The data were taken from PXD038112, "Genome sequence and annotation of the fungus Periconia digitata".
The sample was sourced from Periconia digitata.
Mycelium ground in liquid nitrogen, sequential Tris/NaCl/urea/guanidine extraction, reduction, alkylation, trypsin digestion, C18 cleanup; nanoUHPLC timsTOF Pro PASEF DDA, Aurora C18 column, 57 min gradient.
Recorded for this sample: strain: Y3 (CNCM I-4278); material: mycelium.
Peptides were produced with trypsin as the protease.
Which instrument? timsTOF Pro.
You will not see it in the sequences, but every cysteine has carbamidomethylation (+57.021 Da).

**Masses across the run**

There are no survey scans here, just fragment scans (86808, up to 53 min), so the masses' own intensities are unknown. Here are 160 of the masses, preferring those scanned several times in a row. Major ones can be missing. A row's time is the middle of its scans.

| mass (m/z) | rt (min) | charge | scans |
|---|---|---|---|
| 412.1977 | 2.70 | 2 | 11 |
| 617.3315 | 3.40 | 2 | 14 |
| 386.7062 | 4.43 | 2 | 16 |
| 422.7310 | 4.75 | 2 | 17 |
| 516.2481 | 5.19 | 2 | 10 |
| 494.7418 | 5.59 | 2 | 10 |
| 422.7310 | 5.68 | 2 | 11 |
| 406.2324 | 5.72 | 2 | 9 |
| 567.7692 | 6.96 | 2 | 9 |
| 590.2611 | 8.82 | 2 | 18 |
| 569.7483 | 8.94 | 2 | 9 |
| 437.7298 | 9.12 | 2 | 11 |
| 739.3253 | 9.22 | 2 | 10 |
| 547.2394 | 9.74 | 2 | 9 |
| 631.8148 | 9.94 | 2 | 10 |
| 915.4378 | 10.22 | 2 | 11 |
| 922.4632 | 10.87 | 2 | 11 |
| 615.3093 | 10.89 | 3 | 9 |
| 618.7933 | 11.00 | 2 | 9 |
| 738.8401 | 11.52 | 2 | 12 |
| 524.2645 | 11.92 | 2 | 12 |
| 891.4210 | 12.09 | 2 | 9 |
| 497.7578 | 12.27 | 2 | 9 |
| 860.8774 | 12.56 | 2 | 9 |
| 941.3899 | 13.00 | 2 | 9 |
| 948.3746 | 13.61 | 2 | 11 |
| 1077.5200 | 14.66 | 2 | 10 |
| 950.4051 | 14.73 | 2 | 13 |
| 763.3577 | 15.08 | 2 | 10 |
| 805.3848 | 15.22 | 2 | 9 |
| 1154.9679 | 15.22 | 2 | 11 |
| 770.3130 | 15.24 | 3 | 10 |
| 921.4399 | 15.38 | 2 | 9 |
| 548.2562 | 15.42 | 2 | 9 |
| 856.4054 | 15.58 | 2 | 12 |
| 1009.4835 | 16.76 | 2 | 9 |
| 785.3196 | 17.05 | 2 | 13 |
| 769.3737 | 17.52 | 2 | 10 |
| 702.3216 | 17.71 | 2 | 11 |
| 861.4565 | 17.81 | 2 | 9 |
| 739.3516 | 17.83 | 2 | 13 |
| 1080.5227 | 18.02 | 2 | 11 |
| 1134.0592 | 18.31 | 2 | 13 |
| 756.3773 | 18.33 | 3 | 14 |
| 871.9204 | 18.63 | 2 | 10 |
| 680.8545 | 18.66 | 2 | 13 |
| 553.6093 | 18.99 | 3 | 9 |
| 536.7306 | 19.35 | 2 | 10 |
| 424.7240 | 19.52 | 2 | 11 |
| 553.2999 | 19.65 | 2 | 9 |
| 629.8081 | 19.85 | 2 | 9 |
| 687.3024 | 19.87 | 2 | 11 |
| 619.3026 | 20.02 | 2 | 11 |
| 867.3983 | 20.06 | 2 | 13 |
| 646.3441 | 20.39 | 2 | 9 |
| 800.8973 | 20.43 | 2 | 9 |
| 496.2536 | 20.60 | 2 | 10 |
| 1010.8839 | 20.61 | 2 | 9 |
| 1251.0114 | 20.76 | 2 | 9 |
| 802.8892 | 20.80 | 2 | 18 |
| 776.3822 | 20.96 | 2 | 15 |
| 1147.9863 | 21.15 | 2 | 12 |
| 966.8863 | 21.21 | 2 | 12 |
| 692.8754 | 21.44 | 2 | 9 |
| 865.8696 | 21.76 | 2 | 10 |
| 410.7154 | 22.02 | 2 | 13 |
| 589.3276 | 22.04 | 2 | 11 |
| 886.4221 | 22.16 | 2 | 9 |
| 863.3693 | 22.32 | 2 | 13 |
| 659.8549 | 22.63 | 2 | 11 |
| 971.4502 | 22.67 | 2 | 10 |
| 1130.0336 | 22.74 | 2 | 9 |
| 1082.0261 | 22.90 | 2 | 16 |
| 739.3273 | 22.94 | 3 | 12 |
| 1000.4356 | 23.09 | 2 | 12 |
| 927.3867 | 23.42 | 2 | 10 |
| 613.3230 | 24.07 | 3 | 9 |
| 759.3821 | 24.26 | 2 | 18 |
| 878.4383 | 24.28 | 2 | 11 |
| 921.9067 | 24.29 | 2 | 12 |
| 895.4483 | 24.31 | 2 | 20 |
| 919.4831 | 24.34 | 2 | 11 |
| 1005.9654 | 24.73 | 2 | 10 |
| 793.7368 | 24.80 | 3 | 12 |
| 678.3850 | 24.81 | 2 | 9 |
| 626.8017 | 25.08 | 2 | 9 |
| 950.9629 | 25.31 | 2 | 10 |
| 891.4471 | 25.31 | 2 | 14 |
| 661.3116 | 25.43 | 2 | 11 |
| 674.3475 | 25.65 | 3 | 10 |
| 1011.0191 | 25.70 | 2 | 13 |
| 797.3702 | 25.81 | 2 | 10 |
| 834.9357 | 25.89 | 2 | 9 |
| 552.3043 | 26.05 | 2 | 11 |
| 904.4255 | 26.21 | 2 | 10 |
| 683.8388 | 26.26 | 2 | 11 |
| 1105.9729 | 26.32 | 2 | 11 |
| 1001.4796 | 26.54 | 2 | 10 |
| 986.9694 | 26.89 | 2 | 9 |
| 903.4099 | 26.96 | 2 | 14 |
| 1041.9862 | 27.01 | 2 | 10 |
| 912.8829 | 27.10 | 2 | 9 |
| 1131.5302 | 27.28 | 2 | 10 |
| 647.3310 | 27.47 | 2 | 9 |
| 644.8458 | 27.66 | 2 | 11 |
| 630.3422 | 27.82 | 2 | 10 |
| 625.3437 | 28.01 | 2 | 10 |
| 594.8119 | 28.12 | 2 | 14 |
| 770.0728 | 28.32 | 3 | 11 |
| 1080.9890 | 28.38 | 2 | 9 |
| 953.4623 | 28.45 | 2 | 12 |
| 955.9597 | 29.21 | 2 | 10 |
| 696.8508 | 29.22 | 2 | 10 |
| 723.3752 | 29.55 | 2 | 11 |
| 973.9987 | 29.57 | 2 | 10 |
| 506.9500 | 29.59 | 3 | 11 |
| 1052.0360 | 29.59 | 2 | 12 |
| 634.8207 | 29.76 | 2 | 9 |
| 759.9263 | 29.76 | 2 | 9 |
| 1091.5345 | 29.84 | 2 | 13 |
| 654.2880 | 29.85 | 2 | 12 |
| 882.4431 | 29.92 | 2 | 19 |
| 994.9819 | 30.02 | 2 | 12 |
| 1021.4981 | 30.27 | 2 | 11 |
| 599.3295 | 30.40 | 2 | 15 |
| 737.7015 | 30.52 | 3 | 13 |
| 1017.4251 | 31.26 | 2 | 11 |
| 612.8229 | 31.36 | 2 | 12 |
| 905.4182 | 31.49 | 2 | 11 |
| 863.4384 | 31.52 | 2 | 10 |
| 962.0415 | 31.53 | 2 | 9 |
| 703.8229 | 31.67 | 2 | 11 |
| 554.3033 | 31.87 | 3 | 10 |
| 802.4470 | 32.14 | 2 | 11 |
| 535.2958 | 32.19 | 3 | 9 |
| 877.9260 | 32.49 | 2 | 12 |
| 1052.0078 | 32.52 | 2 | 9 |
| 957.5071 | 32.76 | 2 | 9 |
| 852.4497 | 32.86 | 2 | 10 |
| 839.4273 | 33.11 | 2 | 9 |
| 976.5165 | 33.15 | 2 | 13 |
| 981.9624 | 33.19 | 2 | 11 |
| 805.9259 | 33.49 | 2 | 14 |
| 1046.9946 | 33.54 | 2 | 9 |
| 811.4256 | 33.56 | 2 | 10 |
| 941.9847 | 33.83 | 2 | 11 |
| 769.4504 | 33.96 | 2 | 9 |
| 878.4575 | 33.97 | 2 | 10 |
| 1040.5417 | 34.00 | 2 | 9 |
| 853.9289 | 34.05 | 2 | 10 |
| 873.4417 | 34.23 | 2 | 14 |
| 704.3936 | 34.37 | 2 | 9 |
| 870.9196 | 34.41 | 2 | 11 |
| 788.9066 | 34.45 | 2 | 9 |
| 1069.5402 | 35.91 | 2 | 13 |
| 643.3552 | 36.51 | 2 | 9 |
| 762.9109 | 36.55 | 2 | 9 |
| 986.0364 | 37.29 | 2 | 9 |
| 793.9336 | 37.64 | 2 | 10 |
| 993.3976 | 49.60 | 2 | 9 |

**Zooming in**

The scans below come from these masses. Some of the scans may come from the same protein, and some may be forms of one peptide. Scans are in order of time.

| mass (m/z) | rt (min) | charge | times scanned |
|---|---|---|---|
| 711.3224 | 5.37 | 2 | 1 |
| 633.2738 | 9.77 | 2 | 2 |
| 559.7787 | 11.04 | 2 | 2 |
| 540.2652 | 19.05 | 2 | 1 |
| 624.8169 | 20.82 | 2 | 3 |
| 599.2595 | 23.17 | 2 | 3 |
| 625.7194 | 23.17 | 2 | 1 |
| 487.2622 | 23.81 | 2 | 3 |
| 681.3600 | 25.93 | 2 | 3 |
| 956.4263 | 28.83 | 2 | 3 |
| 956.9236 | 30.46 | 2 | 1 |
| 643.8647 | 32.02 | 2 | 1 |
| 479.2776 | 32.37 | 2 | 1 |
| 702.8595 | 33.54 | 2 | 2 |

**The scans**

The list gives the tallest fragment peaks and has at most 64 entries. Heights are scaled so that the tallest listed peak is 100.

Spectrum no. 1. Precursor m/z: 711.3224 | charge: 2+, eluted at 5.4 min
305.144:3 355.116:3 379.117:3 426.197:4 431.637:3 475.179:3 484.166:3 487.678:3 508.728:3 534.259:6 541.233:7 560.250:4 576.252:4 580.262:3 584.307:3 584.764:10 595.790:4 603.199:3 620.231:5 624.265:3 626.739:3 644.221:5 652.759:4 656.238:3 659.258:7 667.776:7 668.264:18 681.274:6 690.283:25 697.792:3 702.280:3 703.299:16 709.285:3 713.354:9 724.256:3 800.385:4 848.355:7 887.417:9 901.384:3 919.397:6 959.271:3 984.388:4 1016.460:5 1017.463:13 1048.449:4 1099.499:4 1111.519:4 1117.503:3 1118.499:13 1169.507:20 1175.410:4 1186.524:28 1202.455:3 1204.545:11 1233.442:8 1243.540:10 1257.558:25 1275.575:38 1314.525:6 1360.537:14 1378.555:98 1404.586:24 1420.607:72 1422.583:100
Top hit: RVEAGAESSETSAQ
Assignment confidence: 0.99
Other candidates: none close
Peak identities:
y3	305.144
b10²⁺	508.728
b6	584.307
b7	713.354
b8	800.385
b9	887.417
b10	1016.460
b11-H2O	1099.499
b11	1117.503
b12-H2O	1186.524
b12	1204.545
b13-H2O	1257.558
b13	1275.575

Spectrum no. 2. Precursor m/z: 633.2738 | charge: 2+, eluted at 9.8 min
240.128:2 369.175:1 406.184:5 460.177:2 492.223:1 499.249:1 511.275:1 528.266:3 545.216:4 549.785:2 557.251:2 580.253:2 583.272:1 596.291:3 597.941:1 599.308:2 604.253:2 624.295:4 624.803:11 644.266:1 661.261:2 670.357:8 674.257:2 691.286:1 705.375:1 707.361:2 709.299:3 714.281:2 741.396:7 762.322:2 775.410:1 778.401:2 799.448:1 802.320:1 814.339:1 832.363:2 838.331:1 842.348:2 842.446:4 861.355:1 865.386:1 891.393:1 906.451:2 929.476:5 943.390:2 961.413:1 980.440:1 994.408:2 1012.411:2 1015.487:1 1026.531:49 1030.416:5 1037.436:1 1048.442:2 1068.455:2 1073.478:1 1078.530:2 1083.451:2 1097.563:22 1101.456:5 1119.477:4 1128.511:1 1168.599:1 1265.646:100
Against scan 1, the neutral mass is about 156.10 Da lighter. Shifted by that mass: scan 1's b7 to 557.251 (b6 here), b11 to 961.413 (b10 here), b12 to 1048.442 (b11 here), b13 to 1119.477 (b12 here).
Top hit: VEAGAESSETSAQ
Assignment confidence: 0.90
Other candidates: none close
Peak identities:
b6	557.251
y6-H2O	604.253
y7-H2O	691.286
y7	709.299
b9-H2O	842.348
b10-H2O	943.390
b10	961.413
y11	1037.436
b11	1048.442
b12	1119.477

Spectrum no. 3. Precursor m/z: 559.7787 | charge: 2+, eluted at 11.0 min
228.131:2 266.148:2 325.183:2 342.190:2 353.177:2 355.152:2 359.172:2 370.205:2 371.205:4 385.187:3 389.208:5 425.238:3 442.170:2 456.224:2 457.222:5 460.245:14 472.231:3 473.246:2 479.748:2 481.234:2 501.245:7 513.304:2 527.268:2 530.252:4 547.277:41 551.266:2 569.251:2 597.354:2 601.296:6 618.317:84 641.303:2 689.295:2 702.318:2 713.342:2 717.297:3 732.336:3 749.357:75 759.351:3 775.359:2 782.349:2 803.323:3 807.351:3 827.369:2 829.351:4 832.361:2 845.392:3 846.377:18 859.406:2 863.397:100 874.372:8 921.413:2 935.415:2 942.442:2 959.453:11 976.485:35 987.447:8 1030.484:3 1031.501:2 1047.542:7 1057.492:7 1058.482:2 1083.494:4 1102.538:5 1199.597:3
Top hit: AALNMASANQK
Assignment confidence: 0.99
Other candidates: none close
Peak identities:
LN internal	228.131
b4-NH3	353.177
LNM internal	359.172
b4	370.205
y3	389.208
y4	460.245
y9-H2O²⁺	479.748
b5	501.245
y5-NH3	530.252
y5	547.277
precursor-NH3²⁺	551.266
y6-NH3	601.296
y6	618.317
b7-H2O	641.303
y7-NH3	732.336
y7	749.357
b9-NH3	827.369
y8-H2O	845.392
y8-NH3	846.377
y8	863.397
y9-NH3	959.453
y9	976.485
y10-NH3	1030.484

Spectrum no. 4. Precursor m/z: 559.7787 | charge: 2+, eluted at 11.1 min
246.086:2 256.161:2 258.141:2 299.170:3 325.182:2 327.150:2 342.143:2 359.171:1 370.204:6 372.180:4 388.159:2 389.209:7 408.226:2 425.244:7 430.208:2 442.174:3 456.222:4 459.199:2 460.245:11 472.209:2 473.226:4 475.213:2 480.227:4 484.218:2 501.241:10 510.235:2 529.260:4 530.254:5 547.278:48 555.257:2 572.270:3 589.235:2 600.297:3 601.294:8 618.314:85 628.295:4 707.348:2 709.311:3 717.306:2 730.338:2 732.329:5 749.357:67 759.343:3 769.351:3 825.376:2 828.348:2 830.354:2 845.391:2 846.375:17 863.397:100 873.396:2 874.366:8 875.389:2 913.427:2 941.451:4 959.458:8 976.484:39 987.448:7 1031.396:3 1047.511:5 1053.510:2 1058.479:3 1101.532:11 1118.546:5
The same precursor as scan 3 and at about the same time. The peaks in common include scan 3's b5, y3, y4, y5, y6, y7, y8 and y9.
Top hit: AALNMASANQK
Assignment confidence: 0.99
Other candidates: none close
Peak identities:
NM internal	246.086
b3	256.161
y2-NH3	258.141
ALN internal	299.170
LNM internal	359.171
b4	370.204
y3-NH3	372.180
y3	389.209
ALNM internal	430.208
y4	460.245
y9-NH3²⁺	480.227
b5-NH3	484.218
b5	501.241
y5-H2O	529.260
y5-NH3	530.254
y5	547.278
b6-NH3	555.257
y6-H2O	600.297
y6-NH3	601.294
y6	618.314
b8	730.338
y7-NH3	732.329
y7	749.357
y8-H2O	845.391
y8-NH3	846.375
y8	863.397
y9-NH3	959.458
y9	976.484
y10	1047.511
precursor	1118.546

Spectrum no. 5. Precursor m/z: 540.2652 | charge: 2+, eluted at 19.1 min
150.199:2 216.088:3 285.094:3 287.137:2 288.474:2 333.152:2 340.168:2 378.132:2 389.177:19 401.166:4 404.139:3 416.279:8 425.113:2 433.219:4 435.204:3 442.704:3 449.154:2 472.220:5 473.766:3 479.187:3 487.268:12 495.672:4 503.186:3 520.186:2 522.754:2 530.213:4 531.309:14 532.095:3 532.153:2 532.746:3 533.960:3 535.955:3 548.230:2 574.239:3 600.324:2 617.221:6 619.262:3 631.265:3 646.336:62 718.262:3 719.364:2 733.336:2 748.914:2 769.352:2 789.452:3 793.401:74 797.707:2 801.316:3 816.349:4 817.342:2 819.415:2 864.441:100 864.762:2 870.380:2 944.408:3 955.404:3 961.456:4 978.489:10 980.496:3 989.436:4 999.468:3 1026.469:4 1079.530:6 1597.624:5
Top hit: unknown

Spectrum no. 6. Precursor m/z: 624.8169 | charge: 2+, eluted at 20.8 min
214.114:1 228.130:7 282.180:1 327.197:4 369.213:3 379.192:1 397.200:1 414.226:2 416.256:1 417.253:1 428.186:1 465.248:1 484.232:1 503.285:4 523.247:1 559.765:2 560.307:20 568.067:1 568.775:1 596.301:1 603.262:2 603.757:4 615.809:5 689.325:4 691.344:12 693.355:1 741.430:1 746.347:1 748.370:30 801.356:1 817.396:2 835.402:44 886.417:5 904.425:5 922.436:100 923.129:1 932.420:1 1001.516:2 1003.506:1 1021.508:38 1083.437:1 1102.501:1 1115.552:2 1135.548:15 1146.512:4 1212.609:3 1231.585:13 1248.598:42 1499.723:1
Top hit: INVSSGMGSIGAR
Assignment confidence: 0.99
Other candidates: none close
Peak identities:
b2	228.130
b3	327.197
b4-NH3	397.200
b4	414.226
y4	416.256
b5-NH3	484.232
y5	503.285
y12-NH3²⁺	559.765
y6	560.307
precursor-H2O²⁺	615.809
b7	689.325
y7	691.344
b8	746.347
y8	748.370
y9-H2O	817.396
y9	835.402
y10-H2O	904.425
y10	922.436
b11	1003.506
y11	1021.508
y12	1135.548

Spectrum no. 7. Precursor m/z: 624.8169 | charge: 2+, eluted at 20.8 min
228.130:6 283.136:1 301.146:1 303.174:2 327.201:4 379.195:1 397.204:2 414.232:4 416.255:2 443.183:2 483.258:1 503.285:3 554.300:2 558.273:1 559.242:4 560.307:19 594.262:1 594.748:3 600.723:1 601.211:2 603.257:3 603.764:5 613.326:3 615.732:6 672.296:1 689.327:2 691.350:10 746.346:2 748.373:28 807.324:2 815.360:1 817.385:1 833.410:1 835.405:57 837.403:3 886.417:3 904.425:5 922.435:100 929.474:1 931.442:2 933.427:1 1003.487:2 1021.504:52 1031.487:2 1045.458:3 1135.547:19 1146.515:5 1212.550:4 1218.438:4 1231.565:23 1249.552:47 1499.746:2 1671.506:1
Same precursor as scan 6 and at about the same time. The peaks in common include scan 6's y5, y6, y7, y8, y9, y10, y11 and y12.
Top hit: INVSSGMGSIGAR
Assignment confidence: 0.99
Other candidates: none close
Peak identities:
b2	228.130
y3	303.174
b3	327.201
b4-NH3	397.204
b4	414.232
y4	416.255
b5-H2O	483.258
y5	503.285
y6	560.307
b7-NH3	672.296
b7	689.327
y7	691.350
b8	746.346
y8	748.373
b9-H2O	815.360
y9-H2O	817.385
y9	835.405
y10-H2O	904.425
y10	922.435
b11	1003.487
y11	1021.504
y12	1135.547

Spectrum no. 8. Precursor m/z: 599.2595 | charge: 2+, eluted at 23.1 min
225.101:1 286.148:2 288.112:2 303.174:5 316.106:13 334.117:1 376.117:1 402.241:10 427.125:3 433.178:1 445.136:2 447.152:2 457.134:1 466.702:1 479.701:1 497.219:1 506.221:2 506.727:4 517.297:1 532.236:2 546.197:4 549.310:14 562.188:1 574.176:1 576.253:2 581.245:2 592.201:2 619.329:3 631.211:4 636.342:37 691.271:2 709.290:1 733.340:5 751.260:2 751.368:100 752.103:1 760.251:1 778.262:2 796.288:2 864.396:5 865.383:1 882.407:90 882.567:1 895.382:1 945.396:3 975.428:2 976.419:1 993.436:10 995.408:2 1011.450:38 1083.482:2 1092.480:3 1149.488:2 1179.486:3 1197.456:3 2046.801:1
Top hit: DAEMDSFVQR
Assignment confidence: 0.99
Other candidates: none close
Peak identities:
y2-NH3	286.148
y2	303.174
EMD internal	376.117
y3	402.241
b4	447.152
y8-H2O²⁺	497.219
y4	549.310
y5	636.342
y6	751.368
b7-H2O	778.262
y7-H2O	864.396
y7-NH3	865.383
y7	882.407
y8-H2O	993.436
y8	1011.450

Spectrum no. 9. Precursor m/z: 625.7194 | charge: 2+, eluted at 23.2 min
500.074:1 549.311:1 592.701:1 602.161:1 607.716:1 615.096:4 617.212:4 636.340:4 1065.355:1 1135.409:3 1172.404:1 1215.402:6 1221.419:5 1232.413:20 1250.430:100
Top hit: DAEMDSFVQR, carrying an iron(III) ion in place of three protons (+52.911 Da) at an undetermined site
Assignment confidence: 0.40
Other candidates: none close
Peak identities:
y4	549.311
b5	615.096
precursor-NH3²⁺	617.212
y5	636.340
y9	1135.409
precursor	1250.430

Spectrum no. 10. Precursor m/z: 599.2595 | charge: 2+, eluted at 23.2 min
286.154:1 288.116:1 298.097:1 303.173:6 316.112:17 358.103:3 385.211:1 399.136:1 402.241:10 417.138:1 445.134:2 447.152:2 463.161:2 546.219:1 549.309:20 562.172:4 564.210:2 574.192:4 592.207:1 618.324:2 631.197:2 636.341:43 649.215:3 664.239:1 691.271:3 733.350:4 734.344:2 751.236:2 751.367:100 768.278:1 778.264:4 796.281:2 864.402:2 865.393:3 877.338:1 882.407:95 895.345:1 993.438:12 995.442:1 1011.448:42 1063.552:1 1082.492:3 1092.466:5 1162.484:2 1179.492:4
Same precursor as scan 8 and at about the same time. Recurring here: that scan's b4, y2, y3, y4, y5, y6, y7 and y8.
Top hit: DAEMDSFVQR
Assignment confidence: 0.99
Other candidates: none close
Peak identities:
y2-NH3	286.154
a3	288.116
b3-H2O	298.097
y2	303.173
b3	316.112
y3-NH3	385.211
y3	402.241
b4	447.152
y4	549.309
b5	562.172
y5-H2O	618.324
b6-H2O	631.197
y5	636.341
b6	649.215
y6-H2O	733.350
y6-NH3	734.344
y6	751.367
a7	768.278
b7-H2O	778.264
b7	796.281
y7-H2O	864.402
y7-NH3	865.393
b8-H2O	877.338
y7	882.407
b8	895.345
y8-H2O	993.438
y8	1011.448
y9	1082.492

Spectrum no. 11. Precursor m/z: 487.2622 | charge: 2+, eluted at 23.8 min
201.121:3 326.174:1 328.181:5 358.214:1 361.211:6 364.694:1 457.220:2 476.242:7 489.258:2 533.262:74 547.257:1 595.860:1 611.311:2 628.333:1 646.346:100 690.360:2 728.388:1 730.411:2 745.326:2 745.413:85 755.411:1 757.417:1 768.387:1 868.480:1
Top hit: DIVLGDSVR
Assignment confidence: 0.99
Other candidates: none close
Peak identities:
a2	201.121
b3	328.181
y7-NH3²⁺	364.694
y4	476.242
y5	533.262
y6-H2O	628.333
y6	646.346
y7-NH3	728.388
y7	745.413

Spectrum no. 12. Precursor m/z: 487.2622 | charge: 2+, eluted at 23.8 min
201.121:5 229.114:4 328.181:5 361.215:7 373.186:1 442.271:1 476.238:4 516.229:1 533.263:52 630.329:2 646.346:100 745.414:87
Same precursor as scan 11 and at about the same time. Recurring here: that scan's b3, y4, y5, y6 and y7.
Top hit: DIVLGDSVR
Assignment confidence: 0.99
Other candidates: none close
Peak identities:
a2	201.121
b2	229.114
b3	328.181
y3	361.215
y4	476.238
y5-NH3	516.229
y5	533.263
y6	646.346
y7	745.414

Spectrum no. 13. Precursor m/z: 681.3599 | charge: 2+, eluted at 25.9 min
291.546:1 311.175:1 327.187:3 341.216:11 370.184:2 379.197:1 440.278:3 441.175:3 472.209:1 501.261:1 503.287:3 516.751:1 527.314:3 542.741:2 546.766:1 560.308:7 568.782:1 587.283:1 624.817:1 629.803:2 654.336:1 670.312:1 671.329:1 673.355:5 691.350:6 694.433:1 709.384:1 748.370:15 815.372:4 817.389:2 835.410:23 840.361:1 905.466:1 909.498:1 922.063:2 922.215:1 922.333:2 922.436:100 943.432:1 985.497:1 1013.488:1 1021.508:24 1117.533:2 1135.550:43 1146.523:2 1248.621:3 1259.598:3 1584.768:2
Relative to scan 6, this peptide measures about 113.09 Da heavier. Recurring here: that scan's y5, y6, y7, y8, y9, y10, y11 and y12. Moved by the same mass: scan 6's b2 to 341.216 (b3 here), b3 to 440.278 (b4 here), b4 to 527.314 (b5 here).
Top hit: IINVSSGMGSIGAR
Assignment confidence: 0.99
Other candidates: none close
Peak identities:
b3	341.216
b4	440.278
y5	503.287
b5	527.314
y6	560.308
y13²⁺	624.817
b7-NH3	654.336
y7-H2O	673.355
y7	691.350
y8	748.370
y9-H2O	817.389
y9	835.410
y10	922.436
y11	1021.508
y12-H2O	1117.533
y12	1135.550
y13	1248.621

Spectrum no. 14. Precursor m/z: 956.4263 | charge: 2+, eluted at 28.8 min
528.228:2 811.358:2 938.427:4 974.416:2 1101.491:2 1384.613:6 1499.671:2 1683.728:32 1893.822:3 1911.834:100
Top hit: LDPSDPWYTQNGEAYR
Assignment confidence: 0.90
Other candidates: none close
Peak identities:
b5	528.228
b7	811.358
y8	938.427
b8	974.416
y9	1101.491
y11	1384.613
y14	1683.728
precursor	1911.834

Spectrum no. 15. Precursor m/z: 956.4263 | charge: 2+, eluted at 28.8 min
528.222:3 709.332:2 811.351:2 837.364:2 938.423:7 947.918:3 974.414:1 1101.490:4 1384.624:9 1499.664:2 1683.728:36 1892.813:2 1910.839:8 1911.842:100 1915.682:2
Same precursor as scan 14 and at about the same time. The peaks in common include scan 14's b5, b7, b8, y8, y9, y11 and y14.
Top hit: LDPSDPWYTQNGEAYR
Assignment confidence: 0.90
Other candidates: none close
Peak identities:
b5	528.222
y6	709.332
b7	811.351
y7	837.364
y8	938.423
precursor-NH3²⁺	947.918
b8	974.414
y9	1101.490
y11	1384.624
y12	1499.664
y14	1683.728
precursor	1911.842

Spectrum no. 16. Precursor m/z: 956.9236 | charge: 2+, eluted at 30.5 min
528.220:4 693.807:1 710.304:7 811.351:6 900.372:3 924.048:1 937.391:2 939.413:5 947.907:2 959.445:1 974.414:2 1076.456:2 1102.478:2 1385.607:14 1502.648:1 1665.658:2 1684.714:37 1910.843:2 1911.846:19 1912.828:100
Compared with scan 14, the neutral mass is about 0.99 Da heavier. Shared peaks include scan 14's b5, b7 and b8. Moved by the same mass: scan 14's y8 to 939.413, y9 to 1102.478, y11 to 1385.607, y14 to 1684.714.
Top hit: LDPSDPWYTQN[+0.9840]GEAYR
Assignment confidence: 0.80
Other candidates: none close
Peak identities:
b5	528.220
y6	710.304
b7	811.351
y15²⁺	900.372
y8	939.413
precursor-H2O²⁺	947.907
b8	974.414
y9	1102.478
y11	1385.607
y14	1684.714
precursor	1912.828

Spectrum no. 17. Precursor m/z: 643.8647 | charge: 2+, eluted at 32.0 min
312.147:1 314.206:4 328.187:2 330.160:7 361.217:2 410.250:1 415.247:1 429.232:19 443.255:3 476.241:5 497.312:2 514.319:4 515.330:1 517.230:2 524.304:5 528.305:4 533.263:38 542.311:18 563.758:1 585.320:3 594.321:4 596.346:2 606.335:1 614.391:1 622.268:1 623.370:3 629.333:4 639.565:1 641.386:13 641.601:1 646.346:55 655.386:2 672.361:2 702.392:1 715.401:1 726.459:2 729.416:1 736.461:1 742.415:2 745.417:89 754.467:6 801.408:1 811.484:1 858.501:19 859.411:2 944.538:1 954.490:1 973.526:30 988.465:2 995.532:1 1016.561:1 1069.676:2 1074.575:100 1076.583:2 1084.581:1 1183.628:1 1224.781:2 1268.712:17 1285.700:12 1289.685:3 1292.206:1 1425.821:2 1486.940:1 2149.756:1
Relative to scan 11, this peptide measures about 313.20 Da heavier. The peaks in common include that scan's y4, y5, y6 and y7. Shifted by that mass: that scan's b3 to 641.386 (b6 here).
Top hit: VITDIVLGDSVR
Assignment confidence: 0.99
Other candidates: none close
Peak identities:
b3	314.206
DIV internal	328.187
y3	361.217
b4	429.232
y4	476.241
a5	514.319
b5-H2O	524.304
y5	533.263
b5	542.311
y11-H2O²⁺	585.320
b6-H2O	623.370
b6	641.386
y6	646.346
b7-H2O	736.461
y7	745.417
b7	754.467
b8	811.484
y8	858.501
y9	973.526
b10-H2O	995.532
y10	1074.575

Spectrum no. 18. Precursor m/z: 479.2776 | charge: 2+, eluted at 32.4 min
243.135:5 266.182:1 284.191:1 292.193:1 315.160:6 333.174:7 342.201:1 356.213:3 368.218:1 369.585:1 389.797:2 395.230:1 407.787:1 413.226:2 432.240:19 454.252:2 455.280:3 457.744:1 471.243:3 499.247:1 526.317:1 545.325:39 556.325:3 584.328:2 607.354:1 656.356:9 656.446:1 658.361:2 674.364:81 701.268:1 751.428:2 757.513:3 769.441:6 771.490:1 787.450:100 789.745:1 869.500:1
Top hit: GILEIVEGK
Assignment confidence: 0.99
Other candidates: none close
Peak identities:
b3-H2O	266.182
b3	284.191
y3-H2O	315.160
y3	333.174
EIV internal	342.201
ILE internal	356.213
b4-H2O	395.230
y4	432.240
LEIV internal	455.280
EIVE internal	471.243
b5	526.317
y5	545.325
y6-H2O	656.356
y6	674.364
y7-H2O	769.441
y7	787.450

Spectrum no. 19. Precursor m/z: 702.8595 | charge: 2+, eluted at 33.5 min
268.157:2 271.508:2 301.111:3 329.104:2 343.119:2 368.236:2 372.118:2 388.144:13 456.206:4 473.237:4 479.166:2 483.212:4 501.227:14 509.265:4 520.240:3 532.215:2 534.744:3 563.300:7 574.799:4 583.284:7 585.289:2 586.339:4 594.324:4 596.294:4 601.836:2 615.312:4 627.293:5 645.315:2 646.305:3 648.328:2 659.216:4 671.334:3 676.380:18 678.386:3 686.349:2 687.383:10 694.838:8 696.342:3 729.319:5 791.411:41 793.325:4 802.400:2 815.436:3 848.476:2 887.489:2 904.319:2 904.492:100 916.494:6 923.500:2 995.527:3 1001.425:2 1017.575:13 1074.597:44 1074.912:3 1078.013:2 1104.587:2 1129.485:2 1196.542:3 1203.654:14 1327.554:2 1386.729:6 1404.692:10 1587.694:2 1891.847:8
Top hit: SDQGIIDITDSLK
Assignment confidence: 0.99
Other candidates: none close
Peak identities:
DQG internal	301.111
b4	388.144
b5-H2O	483.212
b5	501.227
y5	563.300
b6-H2O	596.294
y11²⁺	601.836
y6	676.380
y7	791.411
y8	904.492
y9	1017.575
y10	1074.597

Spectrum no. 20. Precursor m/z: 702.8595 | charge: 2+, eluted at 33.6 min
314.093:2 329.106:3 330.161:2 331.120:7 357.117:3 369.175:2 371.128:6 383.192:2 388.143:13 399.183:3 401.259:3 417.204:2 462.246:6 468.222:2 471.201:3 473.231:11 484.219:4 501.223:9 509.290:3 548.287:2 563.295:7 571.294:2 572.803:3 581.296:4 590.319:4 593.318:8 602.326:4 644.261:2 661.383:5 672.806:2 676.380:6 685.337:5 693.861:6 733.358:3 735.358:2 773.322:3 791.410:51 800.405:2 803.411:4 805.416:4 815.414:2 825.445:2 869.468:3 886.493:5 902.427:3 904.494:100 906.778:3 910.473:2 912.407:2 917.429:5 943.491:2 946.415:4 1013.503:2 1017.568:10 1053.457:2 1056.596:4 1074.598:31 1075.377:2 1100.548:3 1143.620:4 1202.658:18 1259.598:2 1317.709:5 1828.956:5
The same precursor as scan 19 and at about the same time. Shared peaks include that scan's b4, b5, y5, y6, y7, y8, y9 and y10.
Top hit: SDQGIIDITDSLK
Assignment confidence: 0.99
Other candidates: none close
Peak identities:
b3-NH3	314.093
DIT internal	330.161
b3	331.120
b4	388.143
y4	462.246
a5	473.231
b5	501.223
y9²⁺	509.290
y5	563.295
y11-NH3²⁺	593.318
y6	676.380
precursor-H2O²⁺	693.861
y7	791.410
y8-H2O	886.493
y8	904.494
b9	943.491
y9	1017.568
y10-H2O	1056.596
y10	1074.598
y11	1202.658
y12	1317.709

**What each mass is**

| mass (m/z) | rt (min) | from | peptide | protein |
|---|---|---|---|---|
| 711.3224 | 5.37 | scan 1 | RVEAGAESSETSAQ | Short chain dehydrogenase (A0A9W4U8N1) |
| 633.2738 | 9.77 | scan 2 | VEAGAESSETSAQ | Short chain dehydrogenase (A0A9W4U8N1) |
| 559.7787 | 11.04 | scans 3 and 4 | AALNMASANQK | Short chain dehydrogenase (A0A9W4U8N1) |
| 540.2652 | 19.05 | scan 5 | unlabelled | - |
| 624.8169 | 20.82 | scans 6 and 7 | INVSSGMGSIGAR | Short chain dehydrogenase (A0A9W4U8N1) |
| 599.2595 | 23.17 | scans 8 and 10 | DAEMDSFVQR | Short chain dehydrogenase (A0A9W4U8N1) |
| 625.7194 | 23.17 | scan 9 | DAEMDSFVQR plus an iron(III) ion in place of three protons (+52.911 Da), site not determined (only a guess) | Short chain dehydrogenase (A0A9W4U8N1), if the peptide is right |
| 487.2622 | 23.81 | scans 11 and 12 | DIVLGDSVR | Short chain dehydrogenase (A0A9W4U8N1) |
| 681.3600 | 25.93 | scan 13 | IINVSSGMGSIGAR | Short chain dehydrogenase (A0A9W4U8N1) |
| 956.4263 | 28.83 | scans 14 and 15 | LDPSDPWYTQNGEAYR | Short chain dehydrogenase (A0A9W4U8N1) |
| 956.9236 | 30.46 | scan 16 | LDPSDPWYTQN[+0.9840]GEAYR (uncertain) | Short chain dehydrogenase (A0A9W4U8N1), if the peptide is right |
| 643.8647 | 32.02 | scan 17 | VITDIVLGDSVR | Short chain dehydrogenase (A0A9W4U8N1) |
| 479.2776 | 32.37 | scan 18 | GILEIVEGK | Short chain dehydrogenase (A0A9W4U8N1) |
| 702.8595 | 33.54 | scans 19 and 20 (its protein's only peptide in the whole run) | SDQGIIDITDSLK | DUF221-domain-containing protein (A0A9W4UQG3) (rests on one peptide) |

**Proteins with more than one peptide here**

- Scans 1, 2, 3, 4, 6, 7, 8, 10, 11, 12, 13, 14, 15, 17 and 18: 10 peptides of Short chain dehydrogenase (PDIGIT_LOCUS2710, A0A9W4U8N1). These scans cover residues 137-166, 170-180, 198-209, 217-239 and 241-250 of its 257 residues. Scans 9 and 16 may belong here too.